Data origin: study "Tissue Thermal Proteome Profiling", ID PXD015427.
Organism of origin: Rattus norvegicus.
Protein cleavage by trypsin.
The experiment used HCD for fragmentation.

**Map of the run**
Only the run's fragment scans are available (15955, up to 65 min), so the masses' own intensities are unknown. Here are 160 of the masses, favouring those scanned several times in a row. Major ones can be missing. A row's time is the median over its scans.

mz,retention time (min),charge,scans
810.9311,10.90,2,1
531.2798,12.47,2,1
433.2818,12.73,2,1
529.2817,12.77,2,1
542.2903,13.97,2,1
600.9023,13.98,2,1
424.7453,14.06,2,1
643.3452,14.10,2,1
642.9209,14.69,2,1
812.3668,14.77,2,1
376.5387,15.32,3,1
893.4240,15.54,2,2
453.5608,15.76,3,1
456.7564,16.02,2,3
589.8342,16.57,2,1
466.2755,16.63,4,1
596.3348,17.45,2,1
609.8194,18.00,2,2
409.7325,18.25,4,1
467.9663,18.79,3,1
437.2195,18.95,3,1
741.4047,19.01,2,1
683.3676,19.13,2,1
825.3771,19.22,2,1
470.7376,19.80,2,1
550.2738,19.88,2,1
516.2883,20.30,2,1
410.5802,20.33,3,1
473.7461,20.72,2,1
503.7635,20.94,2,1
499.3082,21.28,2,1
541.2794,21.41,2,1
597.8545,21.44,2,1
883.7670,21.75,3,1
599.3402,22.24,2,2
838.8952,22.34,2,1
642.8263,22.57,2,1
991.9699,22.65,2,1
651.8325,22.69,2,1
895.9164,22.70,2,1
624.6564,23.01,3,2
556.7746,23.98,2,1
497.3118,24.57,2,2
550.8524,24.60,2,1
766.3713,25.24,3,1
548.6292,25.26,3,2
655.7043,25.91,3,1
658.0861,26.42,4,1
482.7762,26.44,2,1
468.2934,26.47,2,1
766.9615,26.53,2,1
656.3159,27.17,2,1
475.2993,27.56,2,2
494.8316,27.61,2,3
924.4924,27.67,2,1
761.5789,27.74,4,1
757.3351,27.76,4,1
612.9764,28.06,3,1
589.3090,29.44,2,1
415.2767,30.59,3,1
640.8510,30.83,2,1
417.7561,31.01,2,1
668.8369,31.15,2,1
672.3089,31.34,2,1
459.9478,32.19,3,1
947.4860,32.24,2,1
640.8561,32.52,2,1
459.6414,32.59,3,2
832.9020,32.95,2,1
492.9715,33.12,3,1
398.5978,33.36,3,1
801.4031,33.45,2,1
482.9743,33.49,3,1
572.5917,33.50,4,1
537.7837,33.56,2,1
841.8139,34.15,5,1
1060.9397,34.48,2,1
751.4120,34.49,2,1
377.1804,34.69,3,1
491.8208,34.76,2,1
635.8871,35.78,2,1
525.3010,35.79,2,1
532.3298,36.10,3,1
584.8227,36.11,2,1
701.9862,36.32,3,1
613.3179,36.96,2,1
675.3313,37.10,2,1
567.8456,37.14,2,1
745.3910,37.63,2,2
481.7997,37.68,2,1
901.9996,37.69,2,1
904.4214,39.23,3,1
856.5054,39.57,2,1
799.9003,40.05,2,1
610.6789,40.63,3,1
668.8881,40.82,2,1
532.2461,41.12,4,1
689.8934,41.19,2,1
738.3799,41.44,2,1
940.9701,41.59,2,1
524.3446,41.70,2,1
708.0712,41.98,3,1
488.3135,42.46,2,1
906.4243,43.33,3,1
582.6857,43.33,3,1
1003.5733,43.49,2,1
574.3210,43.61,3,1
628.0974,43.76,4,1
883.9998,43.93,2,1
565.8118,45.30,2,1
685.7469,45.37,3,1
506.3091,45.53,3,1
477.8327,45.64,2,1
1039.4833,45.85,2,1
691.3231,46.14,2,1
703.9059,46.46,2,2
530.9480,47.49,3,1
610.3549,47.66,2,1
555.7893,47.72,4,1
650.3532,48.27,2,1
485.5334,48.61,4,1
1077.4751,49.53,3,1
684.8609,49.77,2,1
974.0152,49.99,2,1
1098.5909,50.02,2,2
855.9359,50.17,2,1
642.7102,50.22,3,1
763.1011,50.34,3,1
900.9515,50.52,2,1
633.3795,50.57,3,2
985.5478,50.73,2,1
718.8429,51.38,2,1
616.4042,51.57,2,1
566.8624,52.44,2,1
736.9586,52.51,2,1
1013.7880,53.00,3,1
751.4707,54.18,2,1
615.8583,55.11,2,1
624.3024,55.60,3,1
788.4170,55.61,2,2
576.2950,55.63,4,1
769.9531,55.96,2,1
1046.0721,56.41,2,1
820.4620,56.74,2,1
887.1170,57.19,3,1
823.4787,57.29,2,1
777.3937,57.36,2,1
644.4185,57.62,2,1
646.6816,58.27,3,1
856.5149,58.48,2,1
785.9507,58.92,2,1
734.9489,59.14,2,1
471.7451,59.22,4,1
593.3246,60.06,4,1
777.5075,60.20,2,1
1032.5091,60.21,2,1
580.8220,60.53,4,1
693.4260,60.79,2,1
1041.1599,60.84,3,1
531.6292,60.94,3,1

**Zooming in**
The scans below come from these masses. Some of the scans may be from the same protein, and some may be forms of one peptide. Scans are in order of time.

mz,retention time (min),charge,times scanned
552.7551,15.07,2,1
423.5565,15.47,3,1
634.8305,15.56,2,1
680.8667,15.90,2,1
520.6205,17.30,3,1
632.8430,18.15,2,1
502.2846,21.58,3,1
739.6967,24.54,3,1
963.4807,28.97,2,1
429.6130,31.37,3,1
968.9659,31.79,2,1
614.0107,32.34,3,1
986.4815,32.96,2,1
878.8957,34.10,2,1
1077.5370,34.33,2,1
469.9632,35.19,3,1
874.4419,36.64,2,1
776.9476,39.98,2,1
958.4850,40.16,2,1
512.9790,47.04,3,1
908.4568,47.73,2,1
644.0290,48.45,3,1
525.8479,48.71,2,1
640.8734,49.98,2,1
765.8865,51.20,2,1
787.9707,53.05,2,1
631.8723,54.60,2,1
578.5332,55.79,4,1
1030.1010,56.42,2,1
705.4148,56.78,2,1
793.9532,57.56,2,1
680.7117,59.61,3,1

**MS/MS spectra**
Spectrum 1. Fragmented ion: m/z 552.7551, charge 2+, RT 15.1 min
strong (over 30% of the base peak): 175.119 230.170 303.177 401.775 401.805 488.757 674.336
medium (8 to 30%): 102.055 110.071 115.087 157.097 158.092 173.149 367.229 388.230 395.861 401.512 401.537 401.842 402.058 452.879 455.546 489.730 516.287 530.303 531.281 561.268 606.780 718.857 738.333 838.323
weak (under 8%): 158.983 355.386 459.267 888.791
Best hit: no reliable match

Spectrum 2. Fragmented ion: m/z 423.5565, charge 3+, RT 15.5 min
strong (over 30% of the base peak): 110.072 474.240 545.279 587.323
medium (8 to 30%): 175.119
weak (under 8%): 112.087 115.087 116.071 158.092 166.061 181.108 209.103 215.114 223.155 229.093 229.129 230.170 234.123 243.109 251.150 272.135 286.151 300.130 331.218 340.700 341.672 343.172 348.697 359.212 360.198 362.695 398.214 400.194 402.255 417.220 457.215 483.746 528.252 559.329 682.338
Best hit: [TMT6plex]-EDIHAGGGGAR
How sure: high
Protein: Heterogeneous nuclear ribonucleoprotein A0 (Hnrnpa0, A0ABK0LU98)
Peaks accounted for:
175.119,y1
360.198,y4
417.220,y5
545.279,y7
682.338,y8
341.672,y8^2
359.212,b1
474.240,b2
587.323,b3
362.695,b4^2
398.214,b5^2
483.746,b8^2
158.092,y1-NH3
229.129,y2-NH3
286.151,y3-NH3
343.172,y4-NH3
400.194,y5-NH3
457.215,y6-NH3
528.252,y7-NH3
331.218,a1
559.329,a3
181.108,internal HA-CO
209.103,internal HA
223.155,internal IH-CO
229.093,internal GGGG
243.109,internal AGGG
251.150,internal IH
110.072,imm H
112.087,imm R-NH3
230.170,tag ion

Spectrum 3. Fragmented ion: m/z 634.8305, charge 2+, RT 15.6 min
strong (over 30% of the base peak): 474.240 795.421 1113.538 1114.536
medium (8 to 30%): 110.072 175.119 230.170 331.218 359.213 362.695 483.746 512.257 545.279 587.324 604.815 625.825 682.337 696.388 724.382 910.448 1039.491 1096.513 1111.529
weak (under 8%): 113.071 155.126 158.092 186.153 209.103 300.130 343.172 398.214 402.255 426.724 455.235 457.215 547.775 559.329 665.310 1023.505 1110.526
The same neutral mass as scan 2, in a different charge state and at about the same time. The peaks in common include scan 2's b1, b2, b3, b5^2, b8^2, y1, y7 and y8.
Best hit: [TMT6plex]-EDIHAGGGGAR
How sure: high
Protein: Heterogeneous nuclear ribonucleoprotein A0 (Hnrnpa0, A0ABK0LU98)
Peaks accounted for:
175.119,y1
545.279,y7
682.337,y8
910.448,y10
359.213,b1
474.240,b2
587.324,b3
724.382,b4
795.421,b5
398.214,b5^2
426.724,b6^2
455.235,b7^2
483.746,b8^2
1023.505,b9
512.257,b9^2
547.775,b10^2
158.092,y1-NH3
343.172,y4-NH3
457.215,y6-NH3
665.310,y8-NH3
331.218,a1
559.329,a3
696.388,a4
625.825,p-H2O^2
209.103,internal HA
110.072,imm H
230.170,tag ion

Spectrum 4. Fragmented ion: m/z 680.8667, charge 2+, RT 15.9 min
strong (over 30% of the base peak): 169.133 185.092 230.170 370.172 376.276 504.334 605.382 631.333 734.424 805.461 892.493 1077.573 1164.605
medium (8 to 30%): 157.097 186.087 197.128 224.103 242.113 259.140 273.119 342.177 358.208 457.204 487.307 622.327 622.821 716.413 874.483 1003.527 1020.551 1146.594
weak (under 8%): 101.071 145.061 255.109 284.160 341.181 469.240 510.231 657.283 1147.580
Best hit: VPSGQSAETQK[TMT6plex]
How sure: high
Protein: N-alpha-acetyltransferase 50 (Naa50, A0A8I5ZQ10)
Peaks accounted for:
376.276,y1
504.334,y2
605.382,y3
734.424,y4
805.461,y5
892.493,y6
1020.551,y7
1077.573,y8
1164.605,y9
631.333,y10^2
197.128,b2
284.160,b3
341.181,b4
469.240,b5
487.307,y2-NH3
716.413,y4-H2O
874.483,y6-H2O
1003.527,y7-NH3
1146.594,y9-H2O
1147.580,y9-NH3
622.327,y10-H2O^2
622.821,y10-NH3^2
169.133,a2
145.061,internal SG
157.097,internal PS-CO
185.092,internal PS
186.087,internal GQ
224.103,internal PSG-H2O
242.113,internal PSG
255.109,internal SGQ-H2O
273.119,internal SGQ
370.172,internal PSGQ
457.204,internal PSGQS
101.071,imm Q
230.170,tag ion

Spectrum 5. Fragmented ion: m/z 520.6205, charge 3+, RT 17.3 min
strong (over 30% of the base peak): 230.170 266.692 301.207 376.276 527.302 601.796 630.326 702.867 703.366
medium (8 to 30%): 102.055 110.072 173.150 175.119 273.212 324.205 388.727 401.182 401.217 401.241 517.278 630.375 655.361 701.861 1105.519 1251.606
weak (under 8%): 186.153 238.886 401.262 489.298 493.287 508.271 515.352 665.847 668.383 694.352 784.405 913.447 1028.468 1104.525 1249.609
Best hit: [TMT6plex]-APEQEEDRK[TMT6plex]
How sure: high
Protein: Tetratricopeptide repeat domain 7A (Ttc7a, A0A0G2JX01)
Peaks accounted for:
376.276,y1
266.692,y2^2
324.205,y3^2
388.727,y4^2
517.278,y6^2
630.326,y8^2
301.207,b1
527.302,b3
655.361,b4
784.405,b5
913.447,b6
1028.468,b7
515.352,y2-NH3
630.375,y3-NH3
508.271,y6-H2O^2
273.212,a1
102.055,imm E
230.170,tag ion

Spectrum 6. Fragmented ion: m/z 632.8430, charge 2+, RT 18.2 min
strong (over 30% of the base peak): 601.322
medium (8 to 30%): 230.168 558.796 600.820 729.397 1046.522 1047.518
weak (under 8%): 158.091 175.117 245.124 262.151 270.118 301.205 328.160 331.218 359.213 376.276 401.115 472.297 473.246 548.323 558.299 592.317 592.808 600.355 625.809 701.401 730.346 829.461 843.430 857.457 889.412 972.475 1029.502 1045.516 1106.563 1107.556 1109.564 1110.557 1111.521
Best hit: [TMT6plex]-AEEASGDK[TMT6plex]
How sure: fairly high
Protein: Zinc finger protein 668 (Zfp668, A0ABK0LJY6)
Peaks accounted for:
376.276,y1
548.323,y3
301.205,b1
889.412,b7
230.168,tag ion

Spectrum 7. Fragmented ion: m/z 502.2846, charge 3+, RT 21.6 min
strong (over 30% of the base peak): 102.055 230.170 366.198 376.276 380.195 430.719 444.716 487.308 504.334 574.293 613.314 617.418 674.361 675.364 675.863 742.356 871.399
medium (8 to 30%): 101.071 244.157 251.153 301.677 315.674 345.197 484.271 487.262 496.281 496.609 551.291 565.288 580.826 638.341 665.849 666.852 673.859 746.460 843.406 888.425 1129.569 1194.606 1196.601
Best hit: [TMT6plex]-DREEEIQK[TMT6plex]
How sure: high
Protein: Golgin subfamily A member 5 (Golga5, Q3ZU82)
Peaks accounted for:
376.276,y1
504.334,y2
617.418,y3
746.460,y4
580.826,y7^2
345.197,b1
251.153,b2^2
315.674,b3^2
380.195,b4^2
888.425,b5
444.716,b5^2
1129.569,b7
565.288,b7^2
487.308,y2-NH3
244.157,y2-NH3^2
484.271,b2-NH3
613.314,b3-NH3
742.356,b4-NH3
871.399,b5-NH3
496.281,p-H2O^3
496.609,p-NH3^3
101.071,imm Q
102.055,imm E
230.170,tag ion

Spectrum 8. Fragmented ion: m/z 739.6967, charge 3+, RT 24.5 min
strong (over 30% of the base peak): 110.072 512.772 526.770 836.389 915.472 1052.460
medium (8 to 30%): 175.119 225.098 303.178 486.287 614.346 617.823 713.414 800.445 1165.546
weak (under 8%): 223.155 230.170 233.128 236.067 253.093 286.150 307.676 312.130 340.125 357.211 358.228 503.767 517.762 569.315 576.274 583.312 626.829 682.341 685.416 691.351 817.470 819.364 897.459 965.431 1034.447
Best hit: [TMT6plex]-QQQVSDHISEPYGSEQR
How sure: high
Protein: Interleukin-6 receptor subunit beta (Il6st, Q7TQ89)
Peaks accounted for:
175.119,y1
303.178,y2
576.274,y5
836.389,y7
965.431,y8
1052.460,y9
1165.546,y10
358.228,b1
486.287,b2
614.346,b3
713.414,b4
800.445,b5
915.472,b6
526.770,b7^2
583.312,b8^2
626.829,b9^2
691.351,b10^2
286.150,y2-NH3
819.364,y7-NH3
1034.447,y9-H2O
897.459,b6-H2O
517.762,b7-H2O^2
617.823,b9-H2O^2
682.341,b10-H2O^2
685.416,a4
225.098,internal DH-CO
253.093,internal DH
340.125,internal SDH
110.072,imm H
230.170,tag ion

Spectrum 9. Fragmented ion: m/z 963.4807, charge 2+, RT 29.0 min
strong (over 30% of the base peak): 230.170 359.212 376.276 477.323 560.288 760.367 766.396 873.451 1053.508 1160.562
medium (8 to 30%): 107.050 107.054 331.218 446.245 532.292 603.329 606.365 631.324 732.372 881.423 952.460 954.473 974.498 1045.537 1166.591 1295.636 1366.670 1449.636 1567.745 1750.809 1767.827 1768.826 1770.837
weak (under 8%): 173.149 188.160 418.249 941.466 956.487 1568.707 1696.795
Best hit: [TMT6plex]-ESNAELTADC[Carbamidomethyl]ETK[TMT6plex]
How sure: high
Protein: Kininogen-1 (Kng1, P08934)
Peaks accounted for:
376.276,y1
477.323,y2
606.365,y3
766.396,y4
881.423,y5
952.460,y6
1053.508,y7
1166.591,y8
1295.636,y9
1366.670,y10
1567.745,y12
359.212,b1
446.245,b2
560.288,b3
631.324,b4
760.367,b5
873.451,b6
974.498,b7
1045.537,b8
1160.562,b9
1449.636,b11
956.487,b7-H2O
331.218,a1
418.249,a2
532.292,a3
603.329,a4
732.372,a5
954.473,p-H2O^2
230.170,tag ion

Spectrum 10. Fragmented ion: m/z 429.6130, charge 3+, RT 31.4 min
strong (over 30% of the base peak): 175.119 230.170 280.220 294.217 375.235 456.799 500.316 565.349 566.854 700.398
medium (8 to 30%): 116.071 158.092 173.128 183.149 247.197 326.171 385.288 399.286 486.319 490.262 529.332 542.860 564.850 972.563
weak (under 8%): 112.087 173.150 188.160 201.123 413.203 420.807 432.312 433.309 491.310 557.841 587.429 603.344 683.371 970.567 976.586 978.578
Best hit: [TMT6plex]-K[TMT6plex]PIDSLR
How sure: high
Protein: Serine/arginine repetitive matrix 2 (Srrm2, A0A8I6A2Y2)
Peaks accounted for:
175.119,y1
375.235,y3
490.262,y4
603.344,y5
700.398,y6
587.429,b1
294.217,b1^2
399.286,b3^2
456.799,b4^2
500.316,b5^2
158.092,y1-NH3
683.371,y6-NH3
491.310,b5-H2O^2
173.128,internal SL-CO
201.123,internal SL
326.171,internal PID
413.203,internal PIDS
112.087,imm R-NH3
230.170,tag ion

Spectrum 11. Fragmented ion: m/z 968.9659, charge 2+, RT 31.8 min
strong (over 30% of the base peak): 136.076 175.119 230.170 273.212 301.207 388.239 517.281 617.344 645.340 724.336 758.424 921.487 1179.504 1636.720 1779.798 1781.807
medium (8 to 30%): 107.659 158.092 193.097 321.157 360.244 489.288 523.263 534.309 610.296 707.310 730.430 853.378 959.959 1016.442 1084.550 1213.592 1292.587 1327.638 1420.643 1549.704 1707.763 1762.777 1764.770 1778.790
Best hit: [TMT6plex]-ASEQIYYENSQGYR
How sure: high
Protein: Anthrax toxin receptor 1 (Antxr1, Q0PMD2)
Peaks accounted for:
175.119,y1
523.263,y4
610.296,y5
724.336,y6
853.378,y7
1016.442,y8
1179.504,y9
1292.587,y10
1420.643,y11
1549.704,y12
1636.720,y13
301.207,b1
388.239,b2
517.281,b3
645.340,b4
758.424,b5
921.487,b6
1084.550,b7
1213.592,b8
1327.638,b9
158.092,y1-NH3
321.157,y2-NH3
707.310,y6-NH3
273.212,a1
360.244,a2
489.288,a3
617.344,a4
730.430,a5
959.959,p-H2O^2
136.076,imm Y
230.170,tag ion

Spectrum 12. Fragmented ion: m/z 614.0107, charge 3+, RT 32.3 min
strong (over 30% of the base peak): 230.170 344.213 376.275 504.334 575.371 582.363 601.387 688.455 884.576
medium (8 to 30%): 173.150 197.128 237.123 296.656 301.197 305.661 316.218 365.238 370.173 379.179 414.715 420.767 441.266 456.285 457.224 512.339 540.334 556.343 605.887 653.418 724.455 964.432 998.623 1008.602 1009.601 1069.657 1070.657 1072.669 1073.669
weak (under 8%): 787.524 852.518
Best hit: no peptide assigned
Seems to contain ions of: [TMT6plex]-NPVIAQK[TMT6plex] (2+, m/z 614.40): y1 376.275, b2 441.266, y2 504.334, b3 540.334, y3 575.371, b4 653.418, y4 688.455, b5 724.455, y5 787.524, b6 852.518, y6 884.576

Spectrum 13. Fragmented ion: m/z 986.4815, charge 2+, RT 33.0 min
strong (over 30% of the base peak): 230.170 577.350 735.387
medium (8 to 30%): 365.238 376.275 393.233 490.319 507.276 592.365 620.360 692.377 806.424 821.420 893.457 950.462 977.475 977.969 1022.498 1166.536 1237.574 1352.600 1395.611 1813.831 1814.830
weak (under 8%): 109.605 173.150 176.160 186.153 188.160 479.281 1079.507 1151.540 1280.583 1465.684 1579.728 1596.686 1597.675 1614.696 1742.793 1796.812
Best hit: [TMT6plex]-YNLDASEEEDSNK[TMT6plex]
How sure: high
Protein: Zinc finger Ran-binding domain-containing protein 2 (Zranb2, O35986)
Peaks accounted for:
376.275,y1
490.319,y2
577.350,y3
692.377,y4
821.420,y5
950.462,y6
1079.507,y7
1166.536,y8
1237.574,y9
1352.600,y10
1465.684,y11
1579.728,y12
393.233,b1
507.276,b2
620.360,b3
735.387,b4
806.424,b5
893.457,b6
1022.498,b7
1151.540,b8
1280.583,b9
1395.611,b10
1596.686,b12
365.238,a1
479.281,a2
592.365,a3
977.475,p-H2O^2
977.969,p-NH3^2
230.170,tag ion
1597.675,b12 13C

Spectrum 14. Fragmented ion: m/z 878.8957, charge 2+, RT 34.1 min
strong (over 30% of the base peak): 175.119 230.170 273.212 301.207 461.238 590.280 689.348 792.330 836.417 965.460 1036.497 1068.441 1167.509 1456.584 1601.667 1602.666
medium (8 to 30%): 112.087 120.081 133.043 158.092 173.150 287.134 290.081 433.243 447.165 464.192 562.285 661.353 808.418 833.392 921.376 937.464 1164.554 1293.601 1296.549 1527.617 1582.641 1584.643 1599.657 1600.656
Best hit: [TMT6plex]-AC[Carbamidomethyl]EVFEAQEC[Carbamidomethyl]ER
How sure: high
Protein: Proline-serine-threonine phosphatase-interacting protein 2 (Pstpip2, A6KMX0)
Peaks accounted for:
175.119,y1
464.192,y3
792.330,y6
921.376,y7
1068.441,y8
1167.509,y9
1296.549,y10
1456.584,y11
301.207,b1
461.238,b2
590.280,b3
689.348,b4
836.417,b5
965.460,b6
1036.497,b7
1164.554,b8
1293.601,b9
158.092,y1-NH3
287.134,y2-NH3
447.165,y3-NH3
273.212,a1
433.243,a2
562.285,a3
661.353,a4
808.418,a5
937.464,a6
290.081,internal C[Carbamidomethyl]E
112.087,imm R-NH3
120.081,imm F
133.043,imm C(cam)
230.170,tag ion

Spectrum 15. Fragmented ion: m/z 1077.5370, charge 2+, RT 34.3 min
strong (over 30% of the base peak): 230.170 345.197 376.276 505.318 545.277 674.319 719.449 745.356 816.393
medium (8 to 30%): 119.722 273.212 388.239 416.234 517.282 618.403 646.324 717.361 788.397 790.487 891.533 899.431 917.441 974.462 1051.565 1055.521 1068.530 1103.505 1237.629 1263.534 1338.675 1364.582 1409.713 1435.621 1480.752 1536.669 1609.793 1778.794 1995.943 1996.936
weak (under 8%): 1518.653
Best hit: [TMT6plex]-DAEEAATGEC[Carbamidomethyl]TATLEK[TMT6plex]
How sure: high
Protein: Kininogen-1 (Kng1, P08934)
Peaks accounted for:
376.276,y1
505.318,y2
618.403,y3
719.449,y4
790.487,y5
891.533,y6
1051.565,y7
1237.629,y9
1338.675,y10
1409.713,y11
1480.752,y12
1609.793,y13
345.197,b1
416.234,b2
545.277,b3
674.319,b4
745.356,b5
816.393,b6
917.441,b7
974.462,b8
1103.505,b9
1263.534,b10
1364.582,b11
1435.621,b12
1536.669,b13
1778.794,b15
899.431,b7-H2O
1518.653,b13-H2O
388.239,a2
517.282,a3
646.324,a4
717.361,a5
788.397,a6
1068.530,p-H2O^2
230.170,tag ion

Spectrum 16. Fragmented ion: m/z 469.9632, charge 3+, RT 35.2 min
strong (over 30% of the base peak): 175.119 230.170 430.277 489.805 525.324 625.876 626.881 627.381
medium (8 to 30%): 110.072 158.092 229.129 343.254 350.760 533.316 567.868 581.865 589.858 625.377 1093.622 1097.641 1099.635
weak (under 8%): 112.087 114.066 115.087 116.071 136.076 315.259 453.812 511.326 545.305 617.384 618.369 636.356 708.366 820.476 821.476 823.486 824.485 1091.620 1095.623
Best hit: [TMT6plex]-IK[TMT6plex]YDAIAR
How sure: high
Protein: SNW domain-containing protein 1 (Snw1, D4A8G7)
Peaks accounted for:
175.119,y1
430.277,y4
545.305,y5
708.366,y6
533.316,y7^2
343.254,b1
350.760,b2^2
489.805,b4^2
525.324,b5^2
581.865,b6^2
617.384,b7^2
158.092,y1-NH3
229.129,y2-NH3
315.259,a1
636.356,internal K[TMT6plex]YD
112.087,imm R-NH3
136.076,imm Y
230.170,tag ion

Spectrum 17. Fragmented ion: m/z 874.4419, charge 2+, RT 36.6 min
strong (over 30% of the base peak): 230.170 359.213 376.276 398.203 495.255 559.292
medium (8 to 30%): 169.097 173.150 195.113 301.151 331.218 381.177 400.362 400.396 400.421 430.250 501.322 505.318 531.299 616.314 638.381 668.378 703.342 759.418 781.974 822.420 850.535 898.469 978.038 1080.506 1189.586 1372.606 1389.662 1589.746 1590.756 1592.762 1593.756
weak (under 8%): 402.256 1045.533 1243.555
Best hit: [TMT6plex]-EAEGSFTEYEK[TMT6plex]
How sure: high
Protein: Nuclear autoantigenic sperm protein (Nasp, Q66HD3)
Peaks accounted for:
376.276,y1
505.318,y2
668.378,y3
898.469,y5
1045.533,y6
1189.586,y8
1389.662,y10
359.213,b1
430.250,b2
559.292,b3
616.314,b4
703.342,b5
1080.506,b8
1243.555,b9
1372.606,b10
331.218,a1
402.256,a2
531.299,a3
230.170,tag ion

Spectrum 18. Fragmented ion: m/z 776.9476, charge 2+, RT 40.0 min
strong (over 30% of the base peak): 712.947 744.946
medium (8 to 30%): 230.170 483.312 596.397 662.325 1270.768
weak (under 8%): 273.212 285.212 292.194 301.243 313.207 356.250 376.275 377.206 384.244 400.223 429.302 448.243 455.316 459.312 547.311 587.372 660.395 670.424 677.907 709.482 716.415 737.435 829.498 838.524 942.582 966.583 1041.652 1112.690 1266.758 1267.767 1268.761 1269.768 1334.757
Best hit: [TMT6plex]-M[Oxidation]AVLLEQM[Oxidation]K[TMT6plex]
How sure: fairly high
Protein: Nuclear autoantigenic sperm protein (Nasp, Q66HD3)
Peaks accounted for:
376.275,y1
377.206,b1
448.243,b2
547.311,b3
660.395,b4
459.312,y2-CH4SO
587.372,y3-CH4SO
716.415,y4-CH4SO
829.498,y5-CH4SO
942.582,y6-CH4SO
1041.652,y7-CH4SO
1112.690,y8-CH4SO
384.244,b2-CH4SO
483.312,b3-CH4SO
596.397,b4-CH4SO
709.482,b5-CH4SO
838.524,b6-CH4SO
966.583,b7-CH4SO
744.946,p-CH4SO^2
230.170,tag ion

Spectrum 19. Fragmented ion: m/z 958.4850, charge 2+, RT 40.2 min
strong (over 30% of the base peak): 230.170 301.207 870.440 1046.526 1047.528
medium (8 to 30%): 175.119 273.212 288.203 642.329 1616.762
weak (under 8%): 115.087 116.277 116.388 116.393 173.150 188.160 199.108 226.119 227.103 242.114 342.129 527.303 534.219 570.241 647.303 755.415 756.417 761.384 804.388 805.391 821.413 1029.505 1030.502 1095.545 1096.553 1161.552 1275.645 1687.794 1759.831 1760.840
Best hit: [TMT6plex]-APEN[Deamidated]IDPQPGSYEIR
How sure: high
Protein: Heme-binding protein 2 (Hebp2, A6JPA3)
Peaks accounted for:
175.119,y1
288.203,y2
821.413,y7
1046.526,y9
1161.552,y10
301.207,b1
527.303,b3
642.329,b4
755.415,b5
870.440,b6
1095.545,b8
804.388,y7-NH3
1029.505,y9-NH3
273.212,a1
199.108,internal PE-CO
226.119,internal PQ
227.103,internal PE
242.114,internal PGS
342.129,internal PEN[Deamidated]
534.219,internal PGSYE
570.241,internal PEN[Deamidated]ID
647.303,internal PGSYEI
230.170,tag ion
805.391,y7-NH3 13C
1030.502,y9-NH3 13C
1096.553,b8 13C

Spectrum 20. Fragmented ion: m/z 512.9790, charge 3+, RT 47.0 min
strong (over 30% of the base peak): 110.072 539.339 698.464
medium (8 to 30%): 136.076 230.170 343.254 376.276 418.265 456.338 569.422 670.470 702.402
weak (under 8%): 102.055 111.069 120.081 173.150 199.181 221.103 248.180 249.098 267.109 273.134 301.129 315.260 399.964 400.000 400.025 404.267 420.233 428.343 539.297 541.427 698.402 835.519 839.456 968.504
Best hit: [TMT6plex]-ILLEHYYK[TMT6plex]
How sure: high
Protein: Integrator complex subunit 4 (Ints4, A0ABK0LSN0)
Peaks accounted for:
376.276,y1
539.339,y2
702.402,y3
839.456,y4
420.233,y4^2
968.504,y5
343.254,b1
456.338,b2
569.422,b3
698.464,b4
835.519,b5
418.265,b5^2
315.260,a1
428.343,a2
541.427,a3
670.470,a4
249.098,internal EH-H2O
267.109,internal EH
273.134,internal HY-CO
301.129,internal HY
102.055,imm E
110.072,imm H
136.076,imm Y
230.170,tag ion

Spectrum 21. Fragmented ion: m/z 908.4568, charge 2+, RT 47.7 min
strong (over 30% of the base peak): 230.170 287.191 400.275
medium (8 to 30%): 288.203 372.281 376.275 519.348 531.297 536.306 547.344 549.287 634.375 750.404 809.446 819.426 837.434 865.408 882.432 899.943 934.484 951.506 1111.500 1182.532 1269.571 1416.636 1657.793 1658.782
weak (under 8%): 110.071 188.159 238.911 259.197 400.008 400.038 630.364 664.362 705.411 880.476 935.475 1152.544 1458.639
Best hit: [TMT6plex]-GLFSANDW[Dioxidation]QC[Carbamidomethyl]K[TMT6plex]
How sure: fairly high
Protein: Zinc finger Ran-binding domain-containing protein 2 (Zranb2, O35986)
Peaks accounted for:
376.275,y1
536.306,y2
664.362,y3
882.432,y4
1111.500,y6
1182.532,y7
1269.571,y8
1416.636,y9
287.191,b1
400.275,b2
547.344,b3
634.375,b4
705.411,b5
934.484,b7
1152.544,b8
865.408,y4-NH3
259.197,a1
372.281,a2
519.348,a3
899.943,p-NH3^2
230.170,tag ion

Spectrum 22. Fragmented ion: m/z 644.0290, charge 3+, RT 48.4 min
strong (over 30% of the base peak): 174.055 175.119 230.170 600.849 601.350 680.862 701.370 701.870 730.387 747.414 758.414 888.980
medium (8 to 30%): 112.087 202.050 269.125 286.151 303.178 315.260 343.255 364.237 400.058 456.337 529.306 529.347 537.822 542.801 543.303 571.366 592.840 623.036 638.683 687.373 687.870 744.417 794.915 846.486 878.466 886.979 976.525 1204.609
Best hit: [TMT6plex]-LLDRNNEVW[Dioxidation]LIQR
How sure: fairly high
Protein: Heme-binding protein 2 (Hebp2, A6JPA3)
Peaks accounted for:
175.119,y1
303.178,y2
529.347,y4
747.414,y5
846.486,y6
343.255,b1
456.337,b2
571.366,b3
364.237,b4^2
542.801,b7^2
701.370,b9^2
286.151,y2-NH3
730.387,y5-NH3
315.260,a1
112.087,imm R-NH3
230.170,tag ion
543.303,b7^2 13C

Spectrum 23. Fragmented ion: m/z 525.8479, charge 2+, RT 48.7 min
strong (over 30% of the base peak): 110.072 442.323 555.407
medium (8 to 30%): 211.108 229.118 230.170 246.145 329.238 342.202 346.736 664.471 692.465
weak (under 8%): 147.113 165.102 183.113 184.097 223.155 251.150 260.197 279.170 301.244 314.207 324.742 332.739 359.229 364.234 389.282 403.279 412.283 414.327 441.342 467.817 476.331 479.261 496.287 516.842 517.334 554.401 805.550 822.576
Best hit: [TMT6plex]-VLLHLNL
How sure: fairly high
Protein: Uncharacterized protein RGD1309453_predicted (Lrrc71, A6J615)
Peaks accounted for:
246.145,y2
359.229,y3
496.287,y4
329.238,b1
442.323,b2
555.407,b3
692.465,b4
346.736,b4^2
805.550,b5
403.279,b5^2
229.118,y2-NH3
342.202,y3-NH3
479.261,y4-NH3
301.244,a1
414.327,a2
664.471,a4
516.842,p-H2O^2
517.334,p-NH3^2
223.155,internal LH-CO
251.150,internal LH
364.234,internal LLH
110.072,imm H
230.170,tag ion

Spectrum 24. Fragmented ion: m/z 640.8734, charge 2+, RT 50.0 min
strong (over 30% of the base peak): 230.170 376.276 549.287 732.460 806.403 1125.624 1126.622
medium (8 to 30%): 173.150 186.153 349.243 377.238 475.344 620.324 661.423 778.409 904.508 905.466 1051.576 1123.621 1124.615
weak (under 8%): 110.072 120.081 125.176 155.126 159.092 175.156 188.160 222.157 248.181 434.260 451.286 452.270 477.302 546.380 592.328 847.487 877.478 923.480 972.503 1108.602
Best hit: [TMT6plex]-FGDAWVK[TMT6plex]
How sure: high
Protein: Acetyl-coenzyme A synthetase (Acss1, D3ZZN3)
Peaks accounted for:
376.276,y1
475.344,y2
661.423,y3
732.460,y4
847.487,y5
904.508,y6
377.238,b1
434.260,b2
549.287,b3
620.324,b4
806.403,b5
905.466,b6
349.243,a1
592.328,a4
778.409,a5
877.478,a6
120.081,imm F
159.092,imm W
230.170,tag ion

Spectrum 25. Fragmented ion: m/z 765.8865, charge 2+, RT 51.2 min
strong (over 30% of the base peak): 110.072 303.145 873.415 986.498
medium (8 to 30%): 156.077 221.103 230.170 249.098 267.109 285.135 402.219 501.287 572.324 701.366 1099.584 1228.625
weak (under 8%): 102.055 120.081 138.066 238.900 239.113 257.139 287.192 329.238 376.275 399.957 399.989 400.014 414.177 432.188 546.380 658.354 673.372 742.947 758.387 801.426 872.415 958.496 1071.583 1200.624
Best hit: [TMT6plex]-GDVAEGDLIEHF
How sure: high
Protein: Heterogeneous nuclear ribonucleoprotein A0 (Hnrnpa0, A0ABK0LU98)
Peaks accounted for:
303.145,y2
432.188,y3
658.354,y5
287.192,b1
402.219,b2
501.287,b3
572.324,b4
701.366,b5
758.387,b6
873.415,b7
986.498,b8
1099.584,b9
1228.625,b10
285.135,y2-H2O
414.177,y3-H2O
673.372,a5
1071.583,a9
1200.624,a10
239.113,internal EH-CO
249.098,internal EH-H2O
267.109,internal EH
102.055,imm E
110.072,imm H
120.081,imm F
230.170,tag ion

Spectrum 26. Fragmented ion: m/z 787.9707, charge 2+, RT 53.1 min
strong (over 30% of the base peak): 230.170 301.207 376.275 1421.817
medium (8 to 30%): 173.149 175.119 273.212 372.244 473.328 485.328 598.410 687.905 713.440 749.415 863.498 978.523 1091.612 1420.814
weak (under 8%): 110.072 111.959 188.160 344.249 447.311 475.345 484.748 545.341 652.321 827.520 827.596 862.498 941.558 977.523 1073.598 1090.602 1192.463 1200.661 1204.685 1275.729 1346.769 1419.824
Best hit: [TMT6plex]-AALLDINC[Carbamidomethyl]VK[TMT6plex]
How sure: high
Protein: Long-chain-fatty-acid--CoA ligase 4 (Acsl4, O35547)
Peaks accounted for:
376.275,y1
475.345,y2
749.415,y4
862.498,y5
977.523,y6
1090.602,y7
301.207,b1
372.244,b2
485.328,b3
598.410,b4
713.440,b5
1073.598,y7-NH3
273.212,a1
344.249,a2
230.170,tag ion

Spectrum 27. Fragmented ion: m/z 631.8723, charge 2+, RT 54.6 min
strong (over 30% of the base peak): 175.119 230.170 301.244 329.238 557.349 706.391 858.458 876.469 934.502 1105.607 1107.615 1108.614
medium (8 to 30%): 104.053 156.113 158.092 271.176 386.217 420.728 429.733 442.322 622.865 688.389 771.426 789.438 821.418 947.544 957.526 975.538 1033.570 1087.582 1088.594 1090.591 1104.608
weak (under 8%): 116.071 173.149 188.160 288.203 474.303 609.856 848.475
Best hit: [TMT6plex]-VLDMTSVIR
How sure: high
Protein: Kininogen-1 (Kng1, P08934)
Peaks accounted for:
175.119,y1
288.203,y2
474.303,y4
706.391,y6
821.418,y7
934.502,y8
329.238,b1
442.322,b2
557.349,b3
688.389,b4
789.438,b5
876.469,b6
975.538,b7
158.092,y1-NH3
271.176,y2-NH3
771.426,b5-H2O
858.458,b6-H2O
957.526,b7-H2O
301.244,a1
848.475,a6
947.544,a7
622.865,p-H2O^2
104.053,imm M
230.170,tag ion

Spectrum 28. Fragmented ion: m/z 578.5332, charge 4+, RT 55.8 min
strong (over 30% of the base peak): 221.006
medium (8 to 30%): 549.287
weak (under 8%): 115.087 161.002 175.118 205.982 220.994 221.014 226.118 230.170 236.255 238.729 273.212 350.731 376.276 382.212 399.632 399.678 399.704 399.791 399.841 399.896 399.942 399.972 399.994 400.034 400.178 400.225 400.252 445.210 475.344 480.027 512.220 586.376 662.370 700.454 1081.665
Best hit: no peptide assigned

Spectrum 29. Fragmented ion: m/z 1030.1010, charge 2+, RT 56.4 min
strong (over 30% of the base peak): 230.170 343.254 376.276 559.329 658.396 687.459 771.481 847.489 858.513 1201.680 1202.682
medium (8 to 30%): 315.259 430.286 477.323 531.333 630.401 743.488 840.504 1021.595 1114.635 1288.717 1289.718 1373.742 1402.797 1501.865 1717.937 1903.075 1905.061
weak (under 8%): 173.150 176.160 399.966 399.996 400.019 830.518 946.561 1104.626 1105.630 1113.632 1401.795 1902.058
Best hit: [TMT6plex]-ISEVLSPGTVC[Carbamidomethyl]PLTK[TMT6plex]
How sure: high
Protein: Serpin B12 (Serpinb8, A6JSW1)
Peaks accounted for:
376.276,y1
477.323,y2
687.459,y4
847.489,y5
946.561,y6
1104.626,y8
1201.680,y9
1288.717,y10
1401.795,y11
343.254,b1
430.286,b2
559.329,b3
658.396,b4
771.481,b5
858.513,b6
1113.632,b9
840.504,b6-H2O
315.259,a1
531.333,a3
630.401,a4
743.488,a5
830.518,a6
230.170,tag ion
1105.630,y8 13C
1202.682,y9 13C

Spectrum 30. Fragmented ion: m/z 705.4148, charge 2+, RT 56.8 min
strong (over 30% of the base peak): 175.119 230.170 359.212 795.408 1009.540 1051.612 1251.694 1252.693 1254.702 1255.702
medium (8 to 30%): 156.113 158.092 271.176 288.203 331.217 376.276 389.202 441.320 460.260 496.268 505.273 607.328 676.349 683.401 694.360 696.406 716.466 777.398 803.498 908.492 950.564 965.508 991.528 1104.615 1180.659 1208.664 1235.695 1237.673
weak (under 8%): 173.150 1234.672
Best hit: [TMT6plex]-ETFSTLTLLR
How sure: high
Protein: Zinc finger protein 668 (Zfp668, A0ABK0LJY6)
Peaks accounted for:
175.119,y1
288.203,y2
716.466,y6
803.498,y7
950.564,y8
1051.612,y9
359.212,b1
460.260,b2
607.328,b3
694.360,b4
795.408,b5
908.492,b6
1009.540,b7
158.092,y1-NH3
271.176,y2-NH3
676.349,b4-H2O
777.398,b5-H2O
991.528,b7-H2O
1104.615,b8-H2O
331.217,a1
696.406,p-H2O^2
230.170,tag ion

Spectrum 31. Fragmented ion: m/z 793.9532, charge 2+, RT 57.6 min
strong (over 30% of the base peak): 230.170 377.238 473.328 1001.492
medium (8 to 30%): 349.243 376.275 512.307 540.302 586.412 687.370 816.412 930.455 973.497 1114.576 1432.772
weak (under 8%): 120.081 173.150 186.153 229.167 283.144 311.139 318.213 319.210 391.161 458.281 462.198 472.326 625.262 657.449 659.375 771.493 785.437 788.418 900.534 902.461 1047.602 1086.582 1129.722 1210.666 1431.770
Best hit: [TMT6plex]-FYFENALPK[TMT6plex]
How sure: high
Protein: Calcium/calmodulin-dependent protein kinase type II subunit delta (Camk2d, P15791)
Peaks accounted for:
376.275,y1
473.328,y2
586.412,y3
657.449,y4
771.493,y5
900.534,y6
1047.602,y7
1210.666,y8
377.238,b1
540.302,b2
687.370,b3
816.412,b4
930.455,b5
1001.492,b6
1114.576,b7
349.243,a1
512.307,a2
659.375,a3
788.418,a4
902.461,a5
973.497,a6
1086.582,a7
785.437,p-NH3^2
283.144,internal YF-CO
311.139,internal YF
391.161,internal FEN
462.198,internal FENA
120.081,imm F
230.170,tag ion

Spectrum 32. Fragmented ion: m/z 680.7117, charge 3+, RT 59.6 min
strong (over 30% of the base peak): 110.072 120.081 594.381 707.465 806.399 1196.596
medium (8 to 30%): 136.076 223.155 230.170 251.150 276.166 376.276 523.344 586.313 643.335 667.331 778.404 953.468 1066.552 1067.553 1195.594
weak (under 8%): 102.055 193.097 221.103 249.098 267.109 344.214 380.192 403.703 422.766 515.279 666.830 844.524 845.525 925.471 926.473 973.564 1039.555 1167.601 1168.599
Best hit: no peptide assigned

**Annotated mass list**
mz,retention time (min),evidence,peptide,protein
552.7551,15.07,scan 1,no label,-
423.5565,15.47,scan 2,[TMT6plex]-EDIHAGGGGAR,Hnrnpa0
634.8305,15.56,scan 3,[TMT6plex]-EDIHAGGGGAR,Hnrnpa0
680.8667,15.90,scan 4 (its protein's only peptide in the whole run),VPSGQSAETQK[TMT6plex],Naa50 (rests on one peptide)
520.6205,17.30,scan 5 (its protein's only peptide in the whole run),[TMT6plex]-APEQEEDRK[TMT6plex],Ttc7a (rests on one peptide)
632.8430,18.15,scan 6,[TMT6plex]-AEEASGDK[TMT6plex],Zfp668
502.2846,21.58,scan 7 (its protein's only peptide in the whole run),[TMT6plex]-DREEEIQK[TMT6plex],Golga5 (rests on one peptide)
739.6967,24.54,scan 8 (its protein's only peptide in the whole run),[TMT6plex]-QQQVSDHISEPYGSEQR,Il6st (rests on one peptide)
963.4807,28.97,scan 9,[TMT6plex]-ESNAELTADC[Carbamidomethyl]ETK[TMT6plex],Kng1
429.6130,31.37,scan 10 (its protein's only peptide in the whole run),[TMT6plex]-K[TMT6plex]PIDSLR,Srrm2 (rests on one peptide)
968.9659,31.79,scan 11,[TMT6plex]-ASEQIYYENSQGYR,Antxr1
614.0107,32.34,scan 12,no label,-
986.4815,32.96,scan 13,[TMT6plex]-YNLDASEEEDSNK[TMT6plex],Zranb2
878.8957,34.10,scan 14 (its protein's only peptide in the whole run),[TMT6plex]-AC[Carbamidomethyl]EVFEAQEC[Carbamidomethyl]ER,Pstpip2 (rests on one peptide)
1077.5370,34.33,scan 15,[TMT6plex]-DAEEAATGEC[Carbamidomethyl]TATLEK[TMT6plex],Kng1
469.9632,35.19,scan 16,[TMT6plex]-IK[TMT6plex]YDAIAR,Snw1
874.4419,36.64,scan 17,[TMT6plex]-EAEGSFTEYEK[TMT6plex],Nasp
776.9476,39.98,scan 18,[TMT6plex]-M[Oxidation]AVLLEQM[Oxidation]K[TMT6plex],Nasp
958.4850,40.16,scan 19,[TMT6plex]-APEN[Deamidated]IDPQPGSYEIR,Hebp2
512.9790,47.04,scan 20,[TMT6plex]-ILLEHYYK[TMT6plex],Ints4
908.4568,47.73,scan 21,[TMT6plex]-GLFSANDW[Dioxidation]QC[Carbamidomethyl]K[TMT6plex],Zranb2
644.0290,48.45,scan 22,[TMT6plex]-LLDRNNEVW[Dioxidation]LIQR,Hebp2
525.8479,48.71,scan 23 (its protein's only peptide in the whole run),[TMT6plex]-VLLHLNL,Lrrc71 (rests on one peptide)
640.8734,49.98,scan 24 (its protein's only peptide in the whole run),[TMT6plex]-FGDAWVK[TMT6plex],Acss1 (rests on one peptide)
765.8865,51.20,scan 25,[TMT6plex]-GDVAEGDLIEHF,Hnrnpa0
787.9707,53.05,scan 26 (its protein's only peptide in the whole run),[TMT6plex]-AALLDINC[Carbamidomethyl]VK[TMT6plex],Acsl4 (rests on one peptide)
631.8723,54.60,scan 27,[TMT6plex]-VLDMTSVIR,Kng1
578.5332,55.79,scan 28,no label,-
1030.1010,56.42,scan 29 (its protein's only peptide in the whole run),[TMT6plex]-ISEVLSPGTVC[Carbamidomethyl]PLTK[TMT6plex],Serpinb8 (rests on one peptide)
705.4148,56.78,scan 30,[TMT6plex]-ETFSTLTLLR,Zfp668
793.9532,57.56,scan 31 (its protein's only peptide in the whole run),[TMT6plex]-FYFENALPK[TMT6plex],Camk2d (rests on one peptide)
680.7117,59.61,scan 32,no label,-

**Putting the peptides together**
- Scans 2, 3 and 25: 2 peptides of Heterogeneous nuclear ribonucleoprotein A0 (Hnrnpa0, A0ABK0LU98). These scans cover residues 107-118 and 177-187 of its 307 residues.
- Scans 6 and 30: 2 peptides of Zinc finger protein 668 (Zfp668, A0ABK0LJY6). These scans cover residues 147-154 and 604-613 of its 700 residues.
- Scans 9, 15 and 27: 3 peptides of Kininogen-1 (Kng1, P08934). These scans cover residues 98-113, 331-343 and 372-380 of its 639 residues.
- Scans 13 and 21: 2 peptides of Zinc finger Ran-binding domain-containing protein 2 (Zranb2, O35986). These scans cover residues 62-72 and 183-195 of its 330 residues.
- Scans 17 and 18: 2 peptides of Nuclear autoantigenic sperm protein (Nasp, Q66HD3). These scans cover residues 606-625 of its 776 residues.
- Scans 19 and 22: 2 peptides of Heme-binding protein 2 (Hebp2, A6JPA3). These scans cover residues 25-39 and 183-195 of its 203 residues.